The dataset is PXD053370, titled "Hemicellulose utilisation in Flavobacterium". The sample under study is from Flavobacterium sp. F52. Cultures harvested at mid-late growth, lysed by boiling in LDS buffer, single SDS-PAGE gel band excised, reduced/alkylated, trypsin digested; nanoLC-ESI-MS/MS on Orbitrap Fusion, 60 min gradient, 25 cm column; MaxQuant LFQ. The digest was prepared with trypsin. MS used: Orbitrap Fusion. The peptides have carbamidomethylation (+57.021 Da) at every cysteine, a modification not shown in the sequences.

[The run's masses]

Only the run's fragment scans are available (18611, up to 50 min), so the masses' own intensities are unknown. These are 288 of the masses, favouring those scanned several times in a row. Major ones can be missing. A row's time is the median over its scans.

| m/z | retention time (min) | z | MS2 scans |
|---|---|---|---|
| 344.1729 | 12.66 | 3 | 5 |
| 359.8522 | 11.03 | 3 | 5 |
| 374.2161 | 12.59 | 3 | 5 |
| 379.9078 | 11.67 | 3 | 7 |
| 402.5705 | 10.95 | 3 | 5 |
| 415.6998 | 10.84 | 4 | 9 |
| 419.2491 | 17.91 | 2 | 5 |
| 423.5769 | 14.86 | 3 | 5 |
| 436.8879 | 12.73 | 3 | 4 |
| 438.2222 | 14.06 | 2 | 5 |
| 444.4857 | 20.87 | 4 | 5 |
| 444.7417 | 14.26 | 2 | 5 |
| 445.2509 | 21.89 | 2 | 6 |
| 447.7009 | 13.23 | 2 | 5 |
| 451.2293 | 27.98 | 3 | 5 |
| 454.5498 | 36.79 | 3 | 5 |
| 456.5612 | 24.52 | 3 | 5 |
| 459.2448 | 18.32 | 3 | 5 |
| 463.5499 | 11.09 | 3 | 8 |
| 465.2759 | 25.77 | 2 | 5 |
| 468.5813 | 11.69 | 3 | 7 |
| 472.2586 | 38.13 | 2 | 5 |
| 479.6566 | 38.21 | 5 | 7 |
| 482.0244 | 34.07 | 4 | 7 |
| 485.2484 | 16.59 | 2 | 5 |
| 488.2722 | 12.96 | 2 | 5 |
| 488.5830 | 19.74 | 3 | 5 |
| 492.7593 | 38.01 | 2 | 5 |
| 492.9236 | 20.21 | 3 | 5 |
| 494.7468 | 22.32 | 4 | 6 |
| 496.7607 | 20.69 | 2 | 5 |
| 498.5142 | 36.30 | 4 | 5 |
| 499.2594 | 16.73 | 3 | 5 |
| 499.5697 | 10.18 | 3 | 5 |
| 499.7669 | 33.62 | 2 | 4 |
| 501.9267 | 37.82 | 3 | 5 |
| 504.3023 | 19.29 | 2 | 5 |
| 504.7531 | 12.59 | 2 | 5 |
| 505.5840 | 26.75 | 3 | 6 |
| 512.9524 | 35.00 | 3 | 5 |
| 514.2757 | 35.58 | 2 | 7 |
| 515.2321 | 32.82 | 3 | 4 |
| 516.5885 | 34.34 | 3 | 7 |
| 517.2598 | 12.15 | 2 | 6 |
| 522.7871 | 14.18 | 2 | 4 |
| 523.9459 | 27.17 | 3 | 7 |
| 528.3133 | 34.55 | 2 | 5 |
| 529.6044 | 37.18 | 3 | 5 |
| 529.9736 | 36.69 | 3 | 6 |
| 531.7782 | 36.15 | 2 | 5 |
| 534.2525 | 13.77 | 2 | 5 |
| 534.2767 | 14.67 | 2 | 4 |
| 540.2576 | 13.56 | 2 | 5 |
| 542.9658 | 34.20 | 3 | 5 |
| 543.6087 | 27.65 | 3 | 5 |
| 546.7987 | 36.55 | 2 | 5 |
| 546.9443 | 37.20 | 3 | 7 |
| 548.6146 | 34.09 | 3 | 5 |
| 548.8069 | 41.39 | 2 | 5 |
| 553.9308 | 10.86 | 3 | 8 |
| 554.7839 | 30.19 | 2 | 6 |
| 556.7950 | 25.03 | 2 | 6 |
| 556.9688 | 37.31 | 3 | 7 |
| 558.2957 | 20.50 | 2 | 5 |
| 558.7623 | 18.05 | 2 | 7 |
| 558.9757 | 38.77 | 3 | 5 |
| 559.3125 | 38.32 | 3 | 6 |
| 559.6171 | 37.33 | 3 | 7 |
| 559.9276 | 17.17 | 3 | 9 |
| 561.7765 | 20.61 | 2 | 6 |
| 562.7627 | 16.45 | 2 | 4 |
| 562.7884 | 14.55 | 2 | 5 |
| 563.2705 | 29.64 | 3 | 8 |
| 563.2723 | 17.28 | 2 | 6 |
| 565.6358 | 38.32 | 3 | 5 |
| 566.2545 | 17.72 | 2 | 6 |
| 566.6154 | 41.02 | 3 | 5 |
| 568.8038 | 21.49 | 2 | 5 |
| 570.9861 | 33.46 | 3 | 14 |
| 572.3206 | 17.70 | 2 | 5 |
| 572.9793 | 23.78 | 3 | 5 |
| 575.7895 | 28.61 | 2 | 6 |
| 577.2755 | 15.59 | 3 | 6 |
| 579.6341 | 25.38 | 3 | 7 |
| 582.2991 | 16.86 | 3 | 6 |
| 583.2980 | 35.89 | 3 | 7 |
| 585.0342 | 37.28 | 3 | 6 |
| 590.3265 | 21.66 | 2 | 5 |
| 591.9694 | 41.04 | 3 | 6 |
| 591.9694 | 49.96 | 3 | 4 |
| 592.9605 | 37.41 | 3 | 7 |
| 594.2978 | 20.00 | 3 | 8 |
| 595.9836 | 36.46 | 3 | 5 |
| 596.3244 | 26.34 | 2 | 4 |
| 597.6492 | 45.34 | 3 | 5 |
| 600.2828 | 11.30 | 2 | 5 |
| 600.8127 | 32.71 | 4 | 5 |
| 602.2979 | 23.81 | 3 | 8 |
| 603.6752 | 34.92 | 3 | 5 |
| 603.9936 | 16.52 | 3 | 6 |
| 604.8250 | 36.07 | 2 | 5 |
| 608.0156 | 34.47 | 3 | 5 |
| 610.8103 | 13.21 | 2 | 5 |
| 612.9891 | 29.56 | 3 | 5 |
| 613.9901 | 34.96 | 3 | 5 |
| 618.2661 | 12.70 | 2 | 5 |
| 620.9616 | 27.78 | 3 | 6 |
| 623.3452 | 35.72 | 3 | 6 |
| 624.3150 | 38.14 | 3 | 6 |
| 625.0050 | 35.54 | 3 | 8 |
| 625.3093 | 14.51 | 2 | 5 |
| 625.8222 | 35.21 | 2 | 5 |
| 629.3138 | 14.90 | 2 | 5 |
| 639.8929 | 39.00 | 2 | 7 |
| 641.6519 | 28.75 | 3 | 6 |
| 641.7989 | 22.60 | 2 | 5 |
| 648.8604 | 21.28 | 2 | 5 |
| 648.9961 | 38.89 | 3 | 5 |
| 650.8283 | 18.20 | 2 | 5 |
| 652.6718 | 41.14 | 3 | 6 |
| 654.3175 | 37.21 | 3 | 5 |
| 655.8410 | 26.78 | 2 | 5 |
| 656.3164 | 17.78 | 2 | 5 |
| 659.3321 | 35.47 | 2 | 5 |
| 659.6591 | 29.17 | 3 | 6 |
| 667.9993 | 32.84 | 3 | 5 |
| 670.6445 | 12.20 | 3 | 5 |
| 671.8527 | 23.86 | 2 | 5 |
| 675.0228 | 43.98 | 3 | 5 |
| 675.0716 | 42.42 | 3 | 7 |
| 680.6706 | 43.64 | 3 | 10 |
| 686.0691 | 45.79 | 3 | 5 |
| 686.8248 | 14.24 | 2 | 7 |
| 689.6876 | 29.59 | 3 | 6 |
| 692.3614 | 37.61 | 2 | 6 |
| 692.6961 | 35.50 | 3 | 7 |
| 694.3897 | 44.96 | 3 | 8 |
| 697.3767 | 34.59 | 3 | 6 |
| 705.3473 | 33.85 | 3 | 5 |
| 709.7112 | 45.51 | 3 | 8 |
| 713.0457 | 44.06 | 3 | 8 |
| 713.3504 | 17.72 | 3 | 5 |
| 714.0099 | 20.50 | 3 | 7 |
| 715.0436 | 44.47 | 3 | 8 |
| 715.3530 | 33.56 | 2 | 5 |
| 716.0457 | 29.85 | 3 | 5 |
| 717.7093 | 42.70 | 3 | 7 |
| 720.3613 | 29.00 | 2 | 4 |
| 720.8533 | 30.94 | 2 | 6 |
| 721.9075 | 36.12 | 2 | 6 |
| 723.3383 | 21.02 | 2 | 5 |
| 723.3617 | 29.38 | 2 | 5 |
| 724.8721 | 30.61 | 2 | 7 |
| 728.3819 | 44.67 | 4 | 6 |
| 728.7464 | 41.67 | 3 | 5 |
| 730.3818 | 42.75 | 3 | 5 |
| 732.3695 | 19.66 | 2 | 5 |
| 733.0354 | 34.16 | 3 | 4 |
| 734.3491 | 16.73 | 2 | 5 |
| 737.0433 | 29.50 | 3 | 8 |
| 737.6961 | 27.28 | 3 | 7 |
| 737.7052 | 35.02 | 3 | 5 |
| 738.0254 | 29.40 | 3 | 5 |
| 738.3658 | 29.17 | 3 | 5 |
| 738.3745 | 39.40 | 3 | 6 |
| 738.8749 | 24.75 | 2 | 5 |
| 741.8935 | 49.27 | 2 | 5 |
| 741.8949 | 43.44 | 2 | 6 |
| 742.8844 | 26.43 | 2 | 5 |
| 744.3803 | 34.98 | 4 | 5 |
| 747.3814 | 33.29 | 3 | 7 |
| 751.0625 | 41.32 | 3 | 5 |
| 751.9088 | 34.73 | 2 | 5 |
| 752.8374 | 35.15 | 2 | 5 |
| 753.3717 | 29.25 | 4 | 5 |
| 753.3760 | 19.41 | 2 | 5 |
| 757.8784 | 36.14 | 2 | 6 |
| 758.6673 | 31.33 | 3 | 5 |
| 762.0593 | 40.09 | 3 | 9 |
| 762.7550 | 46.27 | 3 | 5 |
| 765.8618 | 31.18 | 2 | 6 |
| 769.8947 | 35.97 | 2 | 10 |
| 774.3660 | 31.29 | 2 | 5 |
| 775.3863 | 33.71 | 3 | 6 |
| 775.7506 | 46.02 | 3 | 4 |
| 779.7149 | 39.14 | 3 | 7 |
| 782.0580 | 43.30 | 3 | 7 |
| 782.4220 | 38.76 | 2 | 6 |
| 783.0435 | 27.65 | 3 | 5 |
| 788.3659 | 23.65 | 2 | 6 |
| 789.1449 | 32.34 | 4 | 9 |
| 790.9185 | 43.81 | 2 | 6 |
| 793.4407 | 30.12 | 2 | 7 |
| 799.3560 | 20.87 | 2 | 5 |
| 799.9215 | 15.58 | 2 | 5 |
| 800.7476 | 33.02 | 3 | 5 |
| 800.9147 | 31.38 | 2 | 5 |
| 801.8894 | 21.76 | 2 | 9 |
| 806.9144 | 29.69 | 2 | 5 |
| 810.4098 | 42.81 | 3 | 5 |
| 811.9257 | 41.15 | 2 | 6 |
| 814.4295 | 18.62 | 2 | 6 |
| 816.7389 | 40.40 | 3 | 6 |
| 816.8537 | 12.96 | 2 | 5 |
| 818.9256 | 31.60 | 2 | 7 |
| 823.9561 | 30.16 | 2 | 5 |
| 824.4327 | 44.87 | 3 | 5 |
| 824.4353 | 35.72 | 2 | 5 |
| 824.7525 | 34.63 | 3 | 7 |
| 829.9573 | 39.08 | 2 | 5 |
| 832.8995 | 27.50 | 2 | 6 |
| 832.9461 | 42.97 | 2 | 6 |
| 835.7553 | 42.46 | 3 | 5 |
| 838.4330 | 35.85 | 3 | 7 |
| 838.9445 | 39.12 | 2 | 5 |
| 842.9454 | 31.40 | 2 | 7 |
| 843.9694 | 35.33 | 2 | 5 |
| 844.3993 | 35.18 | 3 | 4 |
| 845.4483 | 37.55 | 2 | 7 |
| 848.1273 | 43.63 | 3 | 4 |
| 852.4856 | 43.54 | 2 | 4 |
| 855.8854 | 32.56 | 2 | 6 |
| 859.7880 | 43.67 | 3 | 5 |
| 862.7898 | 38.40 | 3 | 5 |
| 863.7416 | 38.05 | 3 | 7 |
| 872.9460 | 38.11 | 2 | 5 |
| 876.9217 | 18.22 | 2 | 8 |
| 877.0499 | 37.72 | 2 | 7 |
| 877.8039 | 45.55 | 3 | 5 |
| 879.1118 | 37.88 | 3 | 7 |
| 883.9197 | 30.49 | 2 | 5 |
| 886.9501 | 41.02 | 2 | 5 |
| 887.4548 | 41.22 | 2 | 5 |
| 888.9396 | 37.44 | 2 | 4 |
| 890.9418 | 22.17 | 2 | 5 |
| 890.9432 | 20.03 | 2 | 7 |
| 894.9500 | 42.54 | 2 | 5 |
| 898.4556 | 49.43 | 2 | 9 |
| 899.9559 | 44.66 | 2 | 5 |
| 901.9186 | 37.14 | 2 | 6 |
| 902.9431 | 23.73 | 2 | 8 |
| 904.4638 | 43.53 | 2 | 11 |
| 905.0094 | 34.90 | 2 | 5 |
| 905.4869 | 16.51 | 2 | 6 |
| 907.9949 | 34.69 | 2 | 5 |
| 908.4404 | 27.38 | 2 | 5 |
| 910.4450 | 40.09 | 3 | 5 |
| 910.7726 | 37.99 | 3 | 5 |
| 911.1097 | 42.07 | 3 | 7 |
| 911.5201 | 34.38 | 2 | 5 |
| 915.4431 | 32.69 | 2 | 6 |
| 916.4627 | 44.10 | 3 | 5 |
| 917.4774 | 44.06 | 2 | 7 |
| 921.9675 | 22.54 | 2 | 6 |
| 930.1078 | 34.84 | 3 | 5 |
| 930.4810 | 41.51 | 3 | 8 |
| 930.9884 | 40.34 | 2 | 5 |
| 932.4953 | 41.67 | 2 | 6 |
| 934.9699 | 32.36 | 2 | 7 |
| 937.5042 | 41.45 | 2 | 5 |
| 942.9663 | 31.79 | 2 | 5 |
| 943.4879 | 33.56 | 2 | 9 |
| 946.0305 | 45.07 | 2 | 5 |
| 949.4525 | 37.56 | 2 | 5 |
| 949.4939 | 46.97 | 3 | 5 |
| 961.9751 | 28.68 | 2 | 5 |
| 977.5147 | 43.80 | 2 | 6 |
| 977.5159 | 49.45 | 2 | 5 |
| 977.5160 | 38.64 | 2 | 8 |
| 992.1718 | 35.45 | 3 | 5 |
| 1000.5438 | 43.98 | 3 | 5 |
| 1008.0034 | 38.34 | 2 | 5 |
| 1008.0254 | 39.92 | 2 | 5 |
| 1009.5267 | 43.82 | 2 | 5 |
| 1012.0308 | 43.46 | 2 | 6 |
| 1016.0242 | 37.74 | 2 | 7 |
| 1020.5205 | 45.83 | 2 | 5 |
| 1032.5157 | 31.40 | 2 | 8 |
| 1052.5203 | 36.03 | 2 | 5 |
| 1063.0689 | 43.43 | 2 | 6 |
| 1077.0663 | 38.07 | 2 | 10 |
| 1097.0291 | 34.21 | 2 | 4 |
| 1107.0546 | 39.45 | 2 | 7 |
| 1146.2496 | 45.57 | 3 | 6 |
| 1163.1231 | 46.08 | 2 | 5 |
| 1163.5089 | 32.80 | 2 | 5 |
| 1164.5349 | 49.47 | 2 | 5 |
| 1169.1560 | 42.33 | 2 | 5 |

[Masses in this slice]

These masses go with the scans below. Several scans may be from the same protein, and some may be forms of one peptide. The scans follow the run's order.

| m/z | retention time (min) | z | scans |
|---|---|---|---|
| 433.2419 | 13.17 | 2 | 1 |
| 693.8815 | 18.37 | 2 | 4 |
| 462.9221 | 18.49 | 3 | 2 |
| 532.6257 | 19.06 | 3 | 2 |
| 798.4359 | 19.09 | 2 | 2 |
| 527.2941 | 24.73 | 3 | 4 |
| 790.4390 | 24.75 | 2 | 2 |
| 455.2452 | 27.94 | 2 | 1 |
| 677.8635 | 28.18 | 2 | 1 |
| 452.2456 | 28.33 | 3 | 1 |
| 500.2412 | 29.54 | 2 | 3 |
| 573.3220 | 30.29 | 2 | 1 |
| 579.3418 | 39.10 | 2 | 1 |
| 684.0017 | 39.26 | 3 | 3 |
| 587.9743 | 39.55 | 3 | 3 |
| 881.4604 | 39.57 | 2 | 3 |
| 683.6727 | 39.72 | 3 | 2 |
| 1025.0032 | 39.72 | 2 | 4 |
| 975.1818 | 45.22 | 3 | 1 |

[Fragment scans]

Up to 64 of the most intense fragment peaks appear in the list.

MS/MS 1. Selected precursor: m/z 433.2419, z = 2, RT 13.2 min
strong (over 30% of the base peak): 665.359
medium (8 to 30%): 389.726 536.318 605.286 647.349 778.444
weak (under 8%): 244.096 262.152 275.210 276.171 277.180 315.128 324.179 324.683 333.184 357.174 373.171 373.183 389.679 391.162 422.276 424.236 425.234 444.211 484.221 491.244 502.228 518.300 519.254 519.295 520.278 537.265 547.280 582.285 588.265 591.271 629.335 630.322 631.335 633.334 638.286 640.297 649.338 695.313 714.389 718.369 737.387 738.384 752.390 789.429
Best candidate: SLENFKK
Reliability: 0.99
From: Phosphoglycerate kinase (pgk, A0A444VWL8, Flavobacterium anhuiense)
Matched peaks: 275.210 -> y2+, 422.276 -> y3+, 536.318 -> y4+, 665.359 -> y5+, 333.184 -> y5++, 778.444 -> y6+, 389.726 -> y6++, 444.211 -> b4+, 591.271 -> b5+, 519.295 -> y4-NH3+, 647.349 -> y5-H2O+, 324.179 -> y5-H2O++, 424.236 -> prec-H2O++, 276.171 -> internal FK, 357.174 -> internal LEN, 391.162 -> internal ENF, 519.254 -> internal ENFK

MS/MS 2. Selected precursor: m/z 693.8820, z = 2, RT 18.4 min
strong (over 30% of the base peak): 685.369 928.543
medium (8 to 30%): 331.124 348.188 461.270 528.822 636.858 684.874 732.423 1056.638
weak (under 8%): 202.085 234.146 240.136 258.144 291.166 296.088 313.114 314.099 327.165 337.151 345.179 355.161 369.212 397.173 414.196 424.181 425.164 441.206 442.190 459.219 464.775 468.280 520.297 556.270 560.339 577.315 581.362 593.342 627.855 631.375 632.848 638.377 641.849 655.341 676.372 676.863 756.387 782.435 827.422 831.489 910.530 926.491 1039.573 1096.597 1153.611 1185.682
Best candidate: NSEKPVTAVLGGSK
Reliability: 0.99
From: Phosphoglycerate kinase (pgk, A0A444VWL8, Flavobacterium anhuiense)
Matched peaks: 234.146 -> y2+, 291.166 -> y3+, 348.188 -> y4+, 461.270 -> y5+, 560.339 -> y6+, 631.375 -> y7+, 732.423 -> y8+, 831.489 -> y9+, 928.543 -> y10+, 464.775 -> y10++, 1056.638 -> y11+, 528.822 -> y11++, 1185.682 -> y12+, 593.342 -> y12++, 636.858 -> y13++, 331.124 -> b3+, 459.219 -> b4+, 556.270 -> b5+, 655.341 -> b6+, 756.387 -> b7+, 827.422 -> b8+, 926.491 -> b9+, 1039.573 -> b10+, 520.297 -> b10++, 1096.597 -> b11+, 1153.611 -> b12+, 577.315 -> b12++, 910.530 -> y10-H2O+, 627.855 -> y13-H2O++, 313.114 -> b3-H2O+, 314.099 -> b3-NH3+, 441.206 -> b4-H2O+, 442.190 -> b4-NH3+, 684.874 -> prec-H2O++, 685.369 -> prec-NH3++, 240.136 -> internal EK-H2O, 258.144 -> internal EK, 327.165 -> internal SEK-H2O, 345.179 -> internal SEK, 369.212 -> internal PVTA, 468.280 -> internal PVTAV, 581.362 -> internal PVTAVL

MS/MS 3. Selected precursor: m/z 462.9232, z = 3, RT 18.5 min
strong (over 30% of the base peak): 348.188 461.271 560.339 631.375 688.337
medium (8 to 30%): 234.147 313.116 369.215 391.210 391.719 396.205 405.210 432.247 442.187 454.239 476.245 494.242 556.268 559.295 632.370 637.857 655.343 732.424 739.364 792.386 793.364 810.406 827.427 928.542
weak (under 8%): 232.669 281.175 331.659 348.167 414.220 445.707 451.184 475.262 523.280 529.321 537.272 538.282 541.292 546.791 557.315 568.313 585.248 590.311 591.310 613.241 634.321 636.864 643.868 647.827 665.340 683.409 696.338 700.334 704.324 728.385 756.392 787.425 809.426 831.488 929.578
The same neutral mass as scan 2, at another charge and at about the same time. Recurring here: that scan's y4+, y5+, y6+, y7+, y8+, y9+, y10+ and y13++.
Best candidate: NSEKPVTAVLGGSK
Reliability: 0.99
From: Phosphoglycerate kinase (pgk, A0A444VWL8, Flavobacterium anhuiense)
Matched peaks: 234.147 -> y2+, 348.188 -> y4+, 461.271 -> y5+, 560.339 -> y6+, 631.375 -> y7+, 732.424 -> y8+, 831.488 -> y9+, 928.542 -> y10+, 636.864 -> y13++, 556.268 -> b5+, 655.343 -> b6+, 756.392 -> b7+, 827.427 -> b8+, 414.220 -> b8++, 313.116 -> b3-H2O+, 442.187 -> b4-NH3+, 739.364 -> b7-NH3+, 809.426 -> b8-H2O+, 810.406 -> b8-NH3+, 405.210 -> b8-H2O++, 568.313 -> b12-H2O++, 369.215 -> internal PVTA

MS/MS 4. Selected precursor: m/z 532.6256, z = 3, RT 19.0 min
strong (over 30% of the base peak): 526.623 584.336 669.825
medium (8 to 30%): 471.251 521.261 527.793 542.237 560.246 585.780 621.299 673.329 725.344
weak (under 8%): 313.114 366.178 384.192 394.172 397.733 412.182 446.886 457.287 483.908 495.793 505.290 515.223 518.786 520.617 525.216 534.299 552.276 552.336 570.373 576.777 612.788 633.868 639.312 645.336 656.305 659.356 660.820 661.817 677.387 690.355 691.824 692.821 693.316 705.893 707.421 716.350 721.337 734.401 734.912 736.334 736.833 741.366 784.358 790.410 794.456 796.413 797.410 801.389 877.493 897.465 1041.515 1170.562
Best candidate: QGGSVILM(+15.99)SHLGRPK
Reliability: 0.99
From: Phosphoglycerate kinase (pgk, A0A444VWL8, Flavobacterium anhuiense)
Matched peaks: 457.287 -> y4+, 570.373 -> y5+, 707.421 -> y6+, 794.456 -> y7+, 397.733 -> y7++, 471.251 -> y8++, 527.793 -> y9++, 584.336 -> y10++, 633.868 -> y11++, 677.387 -> y12++, 705.893 -> y13++, 734.401 -> y14++, 877.493 -> y8-CH4SO+, 495.793 -> y9-CH4SO++, 518.786 -> y9-H2O++, 552.336 -> y10-CH4SO++, 313.114 -> b4-NH3+, 412.182 -> b5-NH3+, 526.623 -> prec-H2O+++

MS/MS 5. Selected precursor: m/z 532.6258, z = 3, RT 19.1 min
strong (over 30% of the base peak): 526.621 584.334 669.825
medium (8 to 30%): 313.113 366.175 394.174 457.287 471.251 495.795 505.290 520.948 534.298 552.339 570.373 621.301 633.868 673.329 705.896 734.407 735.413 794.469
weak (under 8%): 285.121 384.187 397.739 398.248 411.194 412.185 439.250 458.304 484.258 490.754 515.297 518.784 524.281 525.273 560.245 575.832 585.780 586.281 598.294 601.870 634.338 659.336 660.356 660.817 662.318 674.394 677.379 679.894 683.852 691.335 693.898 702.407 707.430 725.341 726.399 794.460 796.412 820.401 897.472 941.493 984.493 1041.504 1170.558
Same precursor as scan 4 and at about the same time. The peaks in common include that scan's y7+, y7++, y8++, y10++, y11++, y12++, y13++ and y14++.
Best candidate: QGGSVILM(+15.99)SHLGRPK
Reliability: 0.99
From: Phosphoglycerate kinase (pgk, A0A444VWL8, Flavobacterium anhuiense)
Matched peaks: 457.287 -> y4+, 570.373 -> y5+, 707.430 -> y6+, 794.460 -> y7+, 397.739 -> y7++, 941.493 -> y8+, 471.251 -> y8++, 584.334 -> y10++, 633.868 -> y11++, 677.379 -> y12++, 705.896 -> y13++, 734.407 -> y14++, 439.250 -> y8-CH4SO++, 518.784 -> y9-H2O++, 552.339 -> y10-CH4SO++, 601.870 -> y11-CH4SO++, 702.407 -> y14-CH4SO++, 313.113 -> b4-NH3+, 411.194 -> b5-H2O+, 412.185 -> b5-NH3+, 524.281 -> b6-H2O+, 526.621 -> prec-H2O+++

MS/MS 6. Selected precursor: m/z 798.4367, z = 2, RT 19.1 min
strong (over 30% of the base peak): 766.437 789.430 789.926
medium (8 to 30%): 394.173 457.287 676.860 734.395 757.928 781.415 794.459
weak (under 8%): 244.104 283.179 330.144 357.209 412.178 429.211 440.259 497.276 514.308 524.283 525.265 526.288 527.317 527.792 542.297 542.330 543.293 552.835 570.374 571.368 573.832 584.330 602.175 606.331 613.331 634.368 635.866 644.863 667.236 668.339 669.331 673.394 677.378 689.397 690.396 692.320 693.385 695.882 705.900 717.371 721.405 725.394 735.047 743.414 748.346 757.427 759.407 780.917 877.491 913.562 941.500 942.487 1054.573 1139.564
Same neutral mass as scan 5, in a different charge state and at about the same time. Shared peaks include that scan's y4+, y5+, y7+, y8+, y10++, y12++, y13++ and y14++.
Best candidate: QGGSVILM(+15.99)SHLGRPK
Reliability: 0.99
From: Phosphoglycerate kinase (pgk, A0A444VWL8, Flavobacterium anhuiense)
Matched peaks: 457.287 -> y4+, 570.374 -> y5+, 794.459 -> y7+, 941.500 -> y8+, 1054.573 -> y9+, 527.792 -> y9++, 584.330 -> y10++, 677.378 -> y12++, 705.900 -> y13++, 734.395 -> y14++, 330.144 -> b4+, 429.211 -> b5+, 542.297 -> b6+, 676.860 -> b13++, 725.394 -> b14++, 440.259 -> y4-NH3+, 690.396 -> y6-NH3+, 412.178 -> b5-NH3+, 524.283 -> b6-H2O+, 525.265 -> b6-NH3+, 668.339 -> b13-NH3++, 766.437 -> prec-CH4SO++, 789.430 -> prec-H2O++, 789.926 -> prec-NH3++

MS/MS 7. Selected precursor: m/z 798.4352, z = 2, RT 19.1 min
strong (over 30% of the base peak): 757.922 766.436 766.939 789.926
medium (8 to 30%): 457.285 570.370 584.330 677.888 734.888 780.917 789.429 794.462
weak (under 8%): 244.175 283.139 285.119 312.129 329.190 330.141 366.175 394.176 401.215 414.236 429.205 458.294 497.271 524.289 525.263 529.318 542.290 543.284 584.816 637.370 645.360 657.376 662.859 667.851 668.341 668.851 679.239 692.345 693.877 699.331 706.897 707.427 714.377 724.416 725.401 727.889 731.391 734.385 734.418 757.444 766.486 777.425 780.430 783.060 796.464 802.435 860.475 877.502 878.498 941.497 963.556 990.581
Same neutral mass as scan 5, at another charge and at about the same time. The peaks in common include that scan's y4+, y5+, y6+, y7+, y8+, y10++ and y14++.
Best candidate: QGGSVILM(+15.99)SHLGRPK
Reliability: 0.99
From: Phosphoglycerate kinase (pgk, A0A444VWL8, Flavobacterium anhuiense)
Matched peaks: 457.285 -> y4+, 570.370 -> y5+, 707.427 -> y6+, 794.462 -> y7+, 941.497 -> y8+, 584.330 -> y10++, 734.418 -> y14++, 330.141 -> b4+, 429.205 -> b5+, 542.290 -> b6+, 777.425 -> y7-NH3+, 990.581 -> y9-CH4SO+, 725.401 -> y14-H2O++, 312.129 -> b4-H2O+, 524.289 -> b6-H2O+, 525.263 -> b6-NH3+, 637.370 -> b7-H2O+, 667.851 -> b13-H2O++, 668.341 -> b13-NH3++, 401.215 -> a5+, 766.436 -> prec-CH4SO++, 789.429 -> prec-H2O++, 789.926 -> prec-NH3++, 766.939 -> prec-CH4SO++ iso1

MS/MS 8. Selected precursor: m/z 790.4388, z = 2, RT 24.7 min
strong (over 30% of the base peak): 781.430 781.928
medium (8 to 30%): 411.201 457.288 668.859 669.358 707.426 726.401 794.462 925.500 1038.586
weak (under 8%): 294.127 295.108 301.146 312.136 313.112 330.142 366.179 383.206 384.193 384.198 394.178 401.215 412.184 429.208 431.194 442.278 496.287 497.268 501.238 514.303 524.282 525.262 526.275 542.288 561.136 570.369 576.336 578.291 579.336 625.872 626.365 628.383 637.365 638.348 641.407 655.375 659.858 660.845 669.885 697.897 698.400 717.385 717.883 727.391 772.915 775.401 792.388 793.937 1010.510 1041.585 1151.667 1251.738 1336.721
Compared with scan 4, the neutral mass is about 15.99 Da lighter. Shared peaks include that scan's y4+, y5+, y6+ and y7+. Moved by the same mass, divided by the ion's charge: that scan's y10++ to 576.336, y11++ to 625.872, y13++ to 697.897, y14++ to 726.401.
Best candidate: QGGSVILMSHLGRPK
Reliability: 0.99
From: Phosphoglycerate kinase (pgk, A0A444VWL8, Flavobacterium anhuiense)
Matched peaks: 457.288 -> y4+, 570.369 -> y5+, 707.426 -> y6+, 794.462 -> y7+, 925.500 -> y8+, 1038.586 -> y9+, 1151.667 -> y10+, 576.336 -> y10++, 625.872 -> y11++, 697.897 -> y13++, 726.401 -> y14++, 330.142 -> b4+, 429.208 -> b5+, 542.288 -> b6+, 655.375 -> b7+, 1010.510 -> b10+, 1336.721 -> b13+, 668.859 -> b13++, 717.385 -> b14++, 313.112 -> b4-NH3+, 411.201 -> b5-H2O+, 412.184 -> b5-NH3+, 524.282 -> b6-H2O+, 525.262 -> b6-NH3+, 637.365 -> b7-H2O+, 638.348 -> b7-NH3+, 659.858 -> b13-H2O++, 401.215 -> a5+, 781.430 -> prec-H2O++, 781.928 -> prec-NH3++, 669.358 -> b13++ iso1, 698.400 -> y13++ iso1

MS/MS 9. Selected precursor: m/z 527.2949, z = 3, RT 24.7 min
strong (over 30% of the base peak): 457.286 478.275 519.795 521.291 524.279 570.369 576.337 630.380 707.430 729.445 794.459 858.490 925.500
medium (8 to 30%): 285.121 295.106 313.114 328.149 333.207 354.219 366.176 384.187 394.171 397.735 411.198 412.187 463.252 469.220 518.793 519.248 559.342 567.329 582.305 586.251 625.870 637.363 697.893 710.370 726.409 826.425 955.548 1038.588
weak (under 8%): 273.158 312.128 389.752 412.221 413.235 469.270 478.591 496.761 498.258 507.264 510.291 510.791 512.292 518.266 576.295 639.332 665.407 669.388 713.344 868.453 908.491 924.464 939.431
The same neutral mass as scan 8, at another charge and at about the same time. Shared peaks include scan 8's y6+, y7+, y8+, y9+, y10++, y11++, y13++ and y14++.
Best candidate: QGGSVILMSHLGRPK
Reliability: 0.99
From: Phosphoglycerate kinase (pgk, A0A444VWL8, Flavobacterium anhuiense)
Matched peaks: 457.286 -> y4+, 570.369 -> y5+, 707.430 -> y6+, 354.219 -> y6++, 794.459 -> y7+, 397.735 -> y7++, 925.500 -> y8+, 463.252 -> y8++, 1038.588 -> y9+, 519.795 -> y9++, 576.337 -> y10++, 625.870 -> y11++, 669.388 -> y12++, 697.893 -> y13++, 726.409 -> y14++, 510.791 -> y9-H2O++, 567.329 -> y10-H2O++, 312.128 -> b4-H2O+, 313.114 -> b4-NH3+, 411.198 -> b5-H2O+, 412.187 -> b5-NH3+, 524.279 -> b6-H2O+, 637.363 -> b7-H2O+, 521.291 -> prec-H2O+++, 469.220 -> internal LMSH

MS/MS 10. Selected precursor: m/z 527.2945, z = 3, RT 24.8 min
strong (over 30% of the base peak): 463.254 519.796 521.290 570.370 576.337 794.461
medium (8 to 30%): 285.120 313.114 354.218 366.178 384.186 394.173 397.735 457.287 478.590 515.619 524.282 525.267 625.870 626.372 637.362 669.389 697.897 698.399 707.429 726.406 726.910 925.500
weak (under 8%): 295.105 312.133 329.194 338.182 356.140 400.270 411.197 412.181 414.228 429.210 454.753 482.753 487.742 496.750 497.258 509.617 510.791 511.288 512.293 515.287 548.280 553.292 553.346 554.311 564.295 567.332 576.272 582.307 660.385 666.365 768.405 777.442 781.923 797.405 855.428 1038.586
The same precursor as scan 9 and at about the same time. Recurring here: that scan's y8++, y9+, y9++, y10++, y11++, y12++, y13++ and y14++.
Best candidate: QGGSVILMSHLGRPK
Reliability: 0.99
From: Phosphoglycerate kinase (pgk, A0A444VWL8, Flavobacterium anhuiense)
Matched peaks: 400.270 -> y3+, 457.287 -> y4+, 570.370 -> y5+, 707.429 -> y6+, 354.218 -> y6++, 794.461 -> y7+, 397.735 -> y7++, 925.500 -> y8+, 463.254 -> y8++, 1038.586 -> y9+, 519.796 -> y9++, 576.337 -> y10++, 625.870 -> y11++, 669.389 -> y12++, 697.897 -> y13++, 726.406 -> y14++, 429.210 -> b5+, 553.346 -> y5-NH3+, 777.442 -> y7-NH3+, 510.791 -> y9-H2O++, 511.288 -> y9-NH3++, 567.332 -> y10-H2O++, 660.385 -> y12-H2O++, 312.133 -> b4-H2O+, 313.114 -> b4-NH3+, 411.197 -> b5-H2O+, 412.181 -> b5-NH3+, 524.282 -> b6-H2O+, 525.267 -> b6-NH3+, 637.362 -> b7-H2O+, 768.405 -> b8-H2O+, 855.428 -> b9-H2O+, 496.750 -> b10-H2O++, 553.292 -> b11-H2O++, 521.290 -> prec-H2O+++, 338.182 -> internal SHL, 356.140 -> internal MSH, 626.372 -> y11++ iso1, 698.399 -> y13++ iso1, 726.910 -> y14++ iso1

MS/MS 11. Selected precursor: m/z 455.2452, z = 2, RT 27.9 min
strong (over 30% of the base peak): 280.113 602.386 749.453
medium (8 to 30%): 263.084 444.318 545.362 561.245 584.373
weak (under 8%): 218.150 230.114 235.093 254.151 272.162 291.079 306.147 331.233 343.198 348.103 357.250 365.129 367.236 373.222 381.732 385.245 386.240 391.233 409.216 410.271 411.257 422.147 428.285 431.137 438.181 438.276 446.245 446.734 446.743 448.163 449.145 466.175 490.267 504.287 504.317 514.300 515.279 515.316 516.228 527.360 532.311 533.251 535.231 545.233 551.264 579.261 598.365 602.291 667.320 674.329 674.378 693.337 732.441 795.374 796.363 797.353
Best candidate: CFGTLLAK
Reliability: 0.99
From: Phosphoglycerate kinase (pgk, A0A444VWL8, Flavobacterium anhuiense)
Matched peaks: 218.150 -> y2+, 331.233 -> y3+, 444.318 -> y4+, 545.362 -> y5+, 602.386 -> y6+, 749.453 -> y7+, 365.129 -> b3+, 466.175 -> b4+, 579.261 -> b5+, 527.360 -> y5-H2O+, 584.373 -> y6-H2O+, 448.163 -> b4-H2O+, 561.245 -> b5-H2O+, 674.329 -> b6-H2O+, 280.113 -> a2+, 438.181 -> a4+, 551.264 -> a5+, 446.245 -> prec-H2O++, 446.734 -> prec-NH3++, 254.151 -> internal GTL-H2O, 272.162 -> internal GTL, 385.245 -> internal GTLL

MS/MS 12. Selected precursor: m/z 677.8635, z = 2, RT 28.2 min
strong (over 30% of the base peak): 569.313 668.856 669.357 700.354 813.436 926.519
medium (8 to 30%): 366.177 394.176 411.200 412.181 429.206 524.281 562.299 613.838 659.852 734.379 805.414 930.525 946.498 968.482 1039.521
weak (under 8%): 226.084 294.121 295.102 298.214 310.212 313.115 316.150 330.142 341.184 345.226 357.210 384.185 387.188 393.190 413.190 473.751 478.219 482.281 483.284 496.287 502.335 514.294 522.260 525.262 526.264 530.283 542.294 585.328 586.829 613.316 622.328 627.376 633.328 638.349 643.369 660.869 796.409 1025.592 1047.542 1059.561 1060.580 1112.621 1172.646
Against scan 10, the neutral mass is about 225.15 Da lighter. Shared peaks include scan 10's b5+. Moved by the same mass: that scan's y5+ to 345.226 (y3+ here), y6+ to 482.281 (y4+ here), y7+ to 569.313 (y5+ here), y8+ to 700.354 (y6+ here), y9+ to 813.436 (y7+ here).
Best candidate: QGGSVILMSHLGR
Reliability: 0.99
From: Phosphoglycerate kinase (pgk, A0A444VWL8, Flavobacterium anhuiense)
Matched peaks: 345.226 -> y3+, 482.281 -> y4+, 569.313 -> y5+, 700.354 -> y6+, 813.436 -> y7+, 926.519 -> y8+, 1025.592 -> y9+, 1112.621 -> y10+, 585.328 -> y11++, 613.838 -> y12++, 330.142 -> b4+, 429.206 -> b5+, 542.294 -> b6+, 562.299 -> b11++, 796.409 -> y7-NH3+, 226.084 -> b3-NH3+, 313.115 -> b4-NH3+, 411.200 -> b5-H2O+, 412.181 -> b5-NH3+, 524.281 -> b6-H2O+, 525.262 -> b6-NH3+, 638.349 -> b7-NH3+, 514.294 -> a6+, 668.856 -> prec-H2O++, 669.357 -> prec-NH3++, 357.210 -> internal GSVI

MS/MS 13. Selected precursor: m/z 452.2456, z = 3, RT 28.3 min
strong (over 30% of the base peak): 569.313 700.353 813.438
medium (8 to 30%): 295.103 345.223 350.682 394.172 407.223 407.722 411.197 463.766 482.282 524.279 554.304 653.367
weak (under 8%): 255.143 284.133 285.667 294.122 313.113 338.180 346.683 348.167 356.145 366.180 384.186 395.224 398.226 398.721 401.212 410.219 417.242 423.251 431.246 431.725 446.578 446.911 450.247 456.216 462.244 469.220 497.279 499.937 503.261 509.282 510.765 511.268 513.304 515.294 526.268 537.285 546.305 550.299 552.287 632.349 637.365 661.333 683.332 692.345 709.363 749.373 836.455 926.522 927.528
Same neutral mass as scan 12, in a different charge state and at about the same time. Shared peaks include scan 12's y3+, y4+, y5+, y6+, y7+ and y8+.
Best candidate: QGGSVILMSHLGR
Reliability: 0.99
From: Phosphoglycerate kinase (pgk, A0A444VWL8, Flavobacterium anhuiense)
Matched peaks: 345.223 -> y3+, 482.282 -> y4+, 569.313 -> y5+, 700.353 -> y6+, 350.682 -> y6++, 813.438 -> y7+, 407.223 -> y7++, 926.522 -> y8+, 463.766 -> y8++, 513.304 -> y9++, 552.287 -> y5-NH3+, 683.332 -> y6-NH3+, 313.113 -> b4-NH3+, 411.197 -> b5-H2O+, 524.279 -> b6-H2O+, 637.365 -> b7-H2O+, 338.180 -> internal SHL, 469.220 -> internal LMSH, 927.528 -> y8+ iso1

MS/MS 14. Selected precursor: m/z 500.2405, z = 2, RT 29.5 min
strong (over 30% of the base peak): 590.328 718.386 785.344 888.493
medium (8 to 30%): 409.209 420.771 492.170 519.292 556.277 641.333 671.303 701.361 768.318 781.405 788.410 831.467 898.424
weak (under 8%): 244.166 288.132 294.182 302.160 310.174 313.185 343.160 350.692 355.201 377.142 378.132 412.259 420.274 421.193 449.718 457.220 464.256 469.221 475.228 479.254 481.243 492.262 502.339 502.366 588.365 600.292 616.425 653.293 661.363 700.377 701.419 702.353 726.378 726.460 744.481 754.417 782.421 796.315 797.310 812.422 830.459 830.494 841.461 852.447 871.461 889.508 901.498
Best candidate: TLNDFDFK
Reliability: 0.99
From: Phosphoglycerate kinase (pgk, A0A444VWL8, Flavobacterium anhuiense)
Matched peaks: 294.182 -> y2+, 409.209 -> y3+, 556.277 -> y4+, 671.303 -> y5+, 785.344 -> y6+, 898.424 -> y7+, 449.718 -> y7++, 653.293 -> y5-H2O+, 768.318 -> y6-NH3+, 343.160 -> internal LND, 377.142 -> internal NDF, 378.132 -> internal DFD, 492.170 -> internal NDFD

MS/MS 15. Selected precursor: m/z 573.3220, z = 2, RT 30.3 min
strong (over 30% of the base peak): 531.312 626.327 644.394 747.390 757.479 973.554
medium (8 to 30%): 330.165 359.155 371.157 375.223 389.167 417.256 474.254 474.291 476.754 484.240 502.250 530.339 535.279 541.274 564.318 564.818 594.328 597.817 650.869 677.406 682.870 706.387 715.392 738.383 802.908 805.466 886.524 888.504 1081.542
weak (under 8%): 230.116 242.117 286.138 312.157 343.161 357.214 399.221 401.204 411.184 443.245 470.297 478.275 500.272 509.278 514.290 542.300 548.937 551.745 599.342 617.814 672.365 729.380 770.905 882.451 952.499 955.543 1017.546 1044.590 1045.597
Best candidate: TASEILGVQ(+0.98)VK
Reliability: 0.98
From: Phosphoglycerate kinase (pgk, A0A444VWL8, Flavobacterium anhuiense)
Matched peaks: 375.223 -> y3+, 474.291 -> y4+, 531.312 -> y5+, 644.394 -> y6+, 757.479 -> y7+, 886.524 -> y8+, 973.554 -> y9+, 1044.590 -> y10+, 389.167 -> b4+, 502.250 -> b5+, 357.214 -> y3-H2O+, 514.290 -> y5-NH3+, 955.543 -> y9-H2O+, 478.275 -> y9-H2O++, 371.157 -> b4-H2O+, 484.240 -> b5-H2O+, 882.451 -> b9-H2O+, 474.254 -> a5+, 564.318 -> prec-H2O++, 286.138 -> internal GVQ(+0.98), 312.157 -> internal SEI-H2O, 330.165 -> internal SEI, 399.221 -> internal LGVQ(+0.98), 401.204 -> internal ASEI, 443.245 -> internal SEIL, 564.818 -> prec-H2O++ iso1, 1045.597 -> y10+ iso1

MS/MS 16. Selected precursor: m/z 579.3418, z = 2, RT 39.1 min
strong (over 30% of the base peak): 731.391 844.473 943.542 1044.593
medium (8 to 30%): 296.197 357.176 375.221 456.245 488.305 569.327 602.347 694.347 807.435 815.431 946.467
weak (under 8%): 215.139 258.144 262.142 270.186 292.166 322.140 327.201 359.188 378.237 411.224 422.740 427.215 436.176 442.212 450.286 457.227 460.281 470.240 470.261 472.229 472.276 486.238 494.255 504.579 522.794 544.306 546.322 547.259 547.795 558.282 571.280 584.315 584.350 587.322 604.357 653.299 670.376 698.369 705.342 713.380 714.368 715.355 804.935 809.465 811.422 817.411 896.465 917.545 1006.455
Best candidate: ITVIENILDK
Reliability: 0.99
From: Phosphoglycerate kinase (pgk, A0A444VWL8, Flavobacterium anhuiense)
Matched peaks: 262.142 -> y2+, 375.221 -> y3+, 488.305 -> y4+, 602.347 -> y5+, 731.391 -> y6+, 844.473 -> y7+, 422.740 -> y7++, 943.542 -> y8+, 472.276 -> y8++, 1044.593 -> y9+, 522.794 -> y9++, 215.139 -> b2+, 670.376 -> b6+, 713.380 -> y6-H2O+, 714.368 -> y6-NH3+, 296.197 -> b3-H2O+, 357.176 -> internal IEN, 456.245 -> internal VIEN, 470.261 -> internal IENI

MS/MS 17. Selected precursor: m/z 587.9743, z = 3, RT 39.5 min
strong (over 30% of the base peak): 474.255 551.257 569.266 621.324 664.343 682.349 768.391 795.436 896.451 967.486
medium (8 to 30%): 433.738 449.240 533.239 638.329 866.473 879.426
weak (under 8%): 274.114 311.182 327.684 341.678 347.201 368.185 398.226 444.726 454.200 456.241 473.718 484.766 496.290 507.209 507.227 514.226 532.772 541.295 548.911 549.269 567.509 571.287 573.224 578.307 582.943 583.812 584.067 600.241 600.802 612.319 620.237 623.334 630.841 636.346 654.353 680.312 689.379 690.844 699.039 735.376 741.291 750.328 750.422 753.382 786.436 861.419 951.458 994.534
Best candidate: unassigned

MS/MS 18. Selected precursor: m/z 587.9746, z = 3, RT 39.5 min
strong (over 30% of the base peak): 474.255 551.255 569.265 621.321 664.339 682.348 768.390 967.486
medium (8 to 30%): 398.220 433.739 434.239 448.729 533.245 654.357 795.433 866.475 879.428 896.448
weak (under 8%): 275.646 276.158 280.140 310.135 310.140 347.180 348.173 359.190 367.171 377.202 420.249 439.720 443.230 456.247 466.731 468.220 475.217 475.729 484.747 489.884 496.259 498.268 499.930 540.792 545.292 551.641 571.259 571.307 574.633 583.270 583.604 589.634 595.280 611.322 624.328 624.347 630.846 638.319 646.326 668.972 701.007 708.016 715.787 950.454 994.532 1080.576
Best candidate: AHASTTIIAQFFPNDK as its M+1 isotope
Reliability: 0.60
From: Phosphoglycerate kinase (pgk, A0A444VWL8, Flavobacterium anhuiense), if the peptide is right
Matched peaks: 280.140 -> b3+, 367.171 -> b4+, 468.220 -> b5+, 569.265 -> b6+, 682.348 -> b7+, 795.433 -> b8+, 398.220 -> b8++, 866.475 -> b9+, 433.739 -> b9++, 994.532 -> b10+, 571.307 -> b11++, 475.217 -> y8-NH3++, 768.390 -> y14-NH3++, 551.255 -> b6-H2O+, 664.339 -> b7-H2O+, 654.357 -> a7+, 434.239 -> b9++ iso1

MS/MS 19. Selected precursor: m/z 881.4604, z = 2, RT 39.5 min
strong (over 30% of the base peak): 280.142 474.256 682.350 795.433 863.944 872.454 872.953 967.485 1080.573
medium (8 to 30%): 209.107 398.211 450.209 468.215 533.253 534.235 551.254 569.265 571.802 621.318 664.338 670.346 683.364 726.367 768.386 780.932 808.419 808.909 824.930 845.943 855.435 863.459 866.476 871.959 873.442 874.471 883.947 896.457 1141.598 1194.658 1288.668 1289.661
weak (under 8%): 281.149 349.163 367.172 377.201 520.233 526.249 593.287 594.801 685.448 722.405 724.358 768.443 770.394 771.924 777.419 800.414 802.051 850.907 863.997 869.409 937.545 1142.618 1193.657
Best candidate: AHASTTIIAQFFPNDK as its M+1 isotope
Reliability: 0.65
Competing matches: AHASTTIIAQFFPNNK as its M+2 isotope 0.10
The fragments do not clearly separate these candidates.
From: Phosphoglycerate kinase (pgk, A0A444VWL8, Flavobacterium anhuiense), if the peptide is right
Matched peaks, assuming the first: 209.107 -> b2+, 280.142 -> b3+, 367.172 -> b4+, 468.215 -> b5+, 569.265 -> b6+, 682.350 -> b7+, 795.433 -> b8+, 866.476 -> b9+, 1141.598 -> b11+, 1288.668 -> b12+, 768.386 -> y14-NH3++, 349.163 -> b4-H2O+, 450.209 -> b5-H2O+, 551.254 -> b6-H2O+, 664.338 -> b7-H2O+, 777.419 -> b8-H2O+, 871.959 -> prec-H2O++, 872.454 -> prec-NH3++, 872.953 -> prec-NH3++ iso1, 1289.661 -> b12+ iso1

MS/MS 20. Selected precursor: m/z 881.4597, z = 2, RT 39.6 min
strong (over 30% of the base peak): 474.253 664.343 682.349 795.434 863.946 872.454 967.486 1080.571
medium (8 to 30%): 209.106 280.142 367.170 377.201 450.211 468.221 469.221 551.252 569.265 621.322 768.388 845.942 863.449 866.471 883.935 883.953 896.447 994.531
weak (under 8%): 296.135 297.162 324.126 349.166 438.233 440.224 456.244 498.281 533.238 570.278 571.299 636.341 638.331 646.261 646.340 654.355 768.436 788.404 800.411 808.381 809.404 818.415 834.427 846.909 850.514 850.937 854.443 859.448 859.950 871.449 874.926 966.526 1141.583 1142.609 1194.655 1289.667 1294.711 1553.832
Best candidate: AHASTTIIAQFFPNDK as its M+1 isotope
Reliability: 0.50
Competing matches: AHASTTIIAQFFPNNK as its M+2 isotope 0.05
The fragments do not clearly separate these candidates.
From: Phosphoglycerate kinase (pgk, A0A444VWL8, Flavobacterium anhuiense), if the peptide is right
Matched peaks, assuming the first: 209.106 -> b2+, 280.142 -> b3+, 367.170 -> b4+, 468.221 -> b5+, 569.265 -> b6+, 682.349 -> b7+, 795.434 -> b8+, 866.471 -> b9+, 994.531 -> b10+, 1141.583 -> b11+, 571.299 -> b11++, 638.331 -> y11-H2O++, 768.388 -> y14-NH3++, 349.166 -> b4-H2O+, 450.211 -> b5-H2O+, 551.252 -> b6-H2O+, 664.343 -> b7-H2O+, 440.224 -> a5+, 654.355 -> a7+, 872.454 -> prec-NH3++, 296.135 -> internal HAS

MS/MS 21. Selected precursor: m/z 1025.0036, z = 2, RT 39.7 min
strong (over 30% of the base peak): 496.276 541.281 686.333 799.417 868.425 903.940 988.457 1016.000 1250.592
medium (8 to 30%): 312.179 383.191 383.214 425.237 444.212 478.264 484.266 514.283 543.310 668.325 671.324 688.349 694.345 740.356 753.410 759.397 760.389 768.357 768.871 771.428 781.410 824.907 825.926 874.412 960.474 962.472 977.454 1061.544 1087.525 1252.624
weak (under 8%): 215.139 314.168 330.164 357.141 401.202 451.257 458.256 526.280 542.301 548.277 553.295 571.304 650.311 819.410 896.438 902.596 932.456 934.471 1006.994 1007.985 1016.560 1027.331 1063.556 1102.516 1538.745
Best candidate: ELASLGDIYVNDAFGTAHR
Reliability: 0.99
From: Phosphoglycerate kinase (pgk, A0A444VWL8, Flavobacterium anhuiense)
Matched peaks: 312.179 -> y2+, 383.214 -> y3+, 484.266 -> y4+, 541.281 -> y5+, 688.349 -> y6+, 759.397 -> y7+, 874.412 -> y8+, 988.457 -> y9+, 1087.525 -> y10+, 1250.592 -> y11+, 768.357 -> y14++, 824.907 -> y15++, 868.425 -> y16++, 903.940 -> y17++, 960.474 -> y18++, 314.168 -> b3+, 401.202 -> b4+, 514.283 -> b5+, 571.304 -> b6+, 686.333 -> b7+, 799.417 -> b8+, 962.472 -> b9+, 1061.544 -> b10+, 671.324 -> y6-NH3+, 383.191 -> b4-H2O+, 496.276 -> b5-H2O+, 553.295 -> b6-H2O+, 668.325 -> b7-H2O+, 781.410 -> b8-H2O+, 215.139 -> a2+, 543.310 -> a6+, 1016.000 -> prec-H2O++

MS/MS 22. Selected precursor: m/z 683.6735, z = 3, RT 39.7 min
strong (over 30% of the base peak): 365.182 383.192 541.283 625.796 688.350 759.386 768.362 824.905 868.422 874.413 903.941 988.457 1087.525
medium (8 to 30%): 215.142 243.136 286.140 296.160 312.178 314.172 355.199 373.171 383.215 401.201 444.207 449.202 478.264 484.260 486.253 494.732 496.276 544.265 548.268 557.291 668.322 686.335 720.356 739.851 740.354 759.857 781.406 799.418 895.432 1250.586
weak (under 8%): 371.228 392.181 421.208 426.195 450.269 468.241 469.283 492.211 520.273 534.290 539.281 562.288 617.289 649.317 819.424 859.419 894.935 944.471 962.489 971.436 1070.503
The same neutral mass as scan 21, at another charge and at about the same time. Shared peaks include that scan's y8+, y9+, y10+, y11+, y14++, y15++, y16++ and y17++.
Best candidate: ELASLGDIYVNDAFGTAHR
Reliability: 0.99
From: Phosphoglycerate kinase (pgk, A0A444VWL8, Flavobacterium anhuiense)
Matched peaks: 312.178 -> y2+, 383.215 -> y3+, 484.260 -> y4+, 541.283 -> y5+, 688.350 -> y6+, 759.386 -> y7+, 874.413 -> y8+, 988.457 -> y9+, 494.732 -> y9++, 1087.525 -> y10+, 544.265 -> y10++, 1250.586 -> y11+, 625.796 -> y11++, 739.851 -> y13++, 768.362 -> y14++, 824.905 -> y15++, 868.422 -> y16++, 903.941 -> y17++, 243.136 -> b2+, 314.172 -> b3+, 401.201 -> b4+, 686.335 -> b7+, 799.418 -> b8+, 962.489 -> b9+, 971.436 -> y9-NH3+, 1070.503 -> y10-NH3+, 617.289 -> y11-NH3++, 759.857 -> y14-NH3++, 859.419 -> y16-H2O++, 894.935 -> y17-H2O++, 895.432 -> y17-NH3++, 296.160 -> b3-H2O+, 383.192 -> b4-H2O+, 496.276 -> b5-H2O+, 668.322 -> b7-H2O+, 781.406 -> b8-H2O+, 944.471 -> b9-H2O+, 215.142 -> a2+, 286.140 -> internal LGD, 373.171 -> internal SLGD, 392.181 -> internal DIY, 449.202 -> internal GDIY, 492.211 -> internal YVND, 740.354 -> y13++ iso1

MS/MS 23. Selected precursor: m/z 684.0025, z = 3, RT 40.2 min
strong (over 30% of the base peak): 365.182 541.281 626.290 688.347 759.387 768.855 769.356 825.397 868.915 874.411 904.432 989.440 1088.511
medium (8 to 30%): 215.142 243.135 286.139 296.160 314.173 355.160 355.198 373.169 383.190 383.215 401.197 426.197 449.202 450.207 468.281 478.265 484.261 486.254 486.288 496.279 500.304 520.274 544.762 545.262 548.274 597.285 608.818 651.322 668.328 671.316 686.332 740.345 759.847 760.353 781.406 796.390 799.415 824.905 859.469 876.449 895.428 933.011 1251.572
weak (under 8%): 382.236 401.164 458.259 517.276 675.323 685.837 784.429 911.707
Against scan 22, the neutral mass is about 0.99 Da heavier. The peaks in common include that scan's b7+, b8+, y3+, y4+, y5+, y6+, y7+ and y8+. Moved by the same mass, divided by the ion's charge: that scan's y9+ to 989.440, y10+ to 1088.511, y10++ to 544.762, y11+ to 1251.572, y11++ to 626.290.
Best candidate: ELASLGDIYVN(+0.98)DAFGTAHR
Reliability: 0.99
From: Phosphoglycerate kinase (pgk, A0A444VWL8, Flavobacterium anhuiense)
Matched peaks: 383.215 -> y3+, 484.261 -> y4+, 541.281 -> y5+, 688.347 -> y6+, 759.387 -> y7+, 874.411 -> y8+, 989.440 -> y9+, 1088.511 -> y10+, 544.762 -> y10++, 1251.572 -> y11+, 626.290 -> y11++, 740.345 -> y13++, 768.855 -> y14++, 825.397 -> y15++, 868.915 -> y16++, 904.432 -> y17++, 243.135 -> b2+, 314.173 -> b3+, 401.197 -> b4+, 686.332 -> b7+, 799.415 -> b8+, 671.316 -> y6-NH3+, 759.847 -> y14-H2O++, 895.428 -> y17-H2O++, 296.160 -> b3-H2O+, 383.190 -> b4-H2O+, 496.279 -> b5-H2O+, 668.328 -> b7-H2O+, 781.406 -> b8-H2O+, 215.142 -> a2+, 286.139 -> internal LGD, 373.169 -> internal SLGD, 401.164 -> internal VN(+0.98)DA, 449.202 -> internal GDIY, 545.262 -> y10++ iso1, 760.353 -> y14-H2O++ iso1, 769.356 -> y14++ iso1

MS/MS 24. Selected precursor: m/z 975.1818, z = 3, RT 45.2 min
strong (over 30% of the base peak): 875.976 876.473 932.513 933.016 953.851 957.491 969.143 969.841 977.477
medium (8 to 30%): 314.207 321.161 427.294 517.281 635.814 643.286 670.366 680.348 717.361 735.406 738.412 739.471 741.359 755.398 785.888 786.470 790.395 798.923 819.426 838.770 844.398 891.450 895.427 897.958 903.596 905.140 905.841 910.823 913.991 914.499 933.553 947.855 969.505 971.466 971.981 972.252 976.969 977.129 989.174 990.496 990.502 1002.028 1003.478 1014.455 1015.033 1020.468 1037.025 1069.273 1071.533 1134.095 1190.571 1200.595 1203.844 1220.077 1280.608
Best candidate: not identified

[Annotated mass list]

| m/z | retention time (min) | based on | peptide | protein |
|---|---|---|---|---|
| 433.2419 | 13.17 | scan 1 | SLENFKK | pgk |
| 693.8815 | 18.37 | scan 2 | NSEKPVTAVLGGSK | pgk |
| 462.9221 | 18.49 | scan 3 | NSEKPVTAVLGGSK | pgk |
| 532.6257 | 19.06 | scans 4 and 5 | QGGSVILM(+15.99)SHLGRPK | pgk |
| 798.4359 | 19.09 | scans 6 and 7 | QGGSVILM(+15.99)SHLGRPK | pgk |
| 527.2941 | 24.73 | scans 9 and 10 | QGGSVILMSHLGRPK | pgk |
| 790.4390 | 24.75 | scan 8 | QGGSVILMSHLGRPK | pgk |
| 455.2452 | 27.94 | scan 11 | CFGTLLAK | pgk |
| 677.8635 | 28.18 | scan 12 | QGGSVILMSHLGR | pgk |
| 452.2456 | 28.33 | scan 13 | QGGSVILMSHLGR | pgk |
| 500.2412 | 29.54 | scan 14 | TLNDFDFK | pgk |
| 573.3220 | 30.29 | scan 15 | TASEILGVQ(+0.98)VK | pgk |
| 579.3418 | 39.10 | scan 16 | ITVIENILDK | pgk |
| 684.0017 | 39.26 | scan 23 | ELASLGDIYVN(+0.98)DAFGTAHR | pgk |
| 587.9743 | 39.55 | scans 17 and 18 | AHASTTIIAQFFPNDK as its M+1 isotope (uncertain) | pgk, if the peptide is right |
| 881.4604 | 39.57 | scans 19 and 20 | AHASTTIIAQFFPNDK as its M+1 isotope (uncertain) | pgk, if the peptide is right |
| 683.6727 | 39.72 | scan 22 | ELASLGDIYVNDAFGTAHR | pgk |
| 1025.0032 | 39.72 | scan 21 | ELASLGDIYVNDAFGTAHR | pgk |
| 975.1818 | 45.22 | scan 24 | unknown | - |

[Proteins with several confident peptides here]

- Scans 1, 2, 3, 4, 5, 6, 7, 8, 9, 10, 11, 12, 13, 14, 15, 16, 21, 22 and 23: 9 peptides of Phosphoglycerate kinase (pgk, A0A444VWL8, Flavobacterium anhuiense). These scans cover residues 3-10, 49-63, 77-87, 131-149, 166-173, 184-197, 202-211 and 299-305 of its 395 residues. Scans 18, 19 and 20 may belong here too.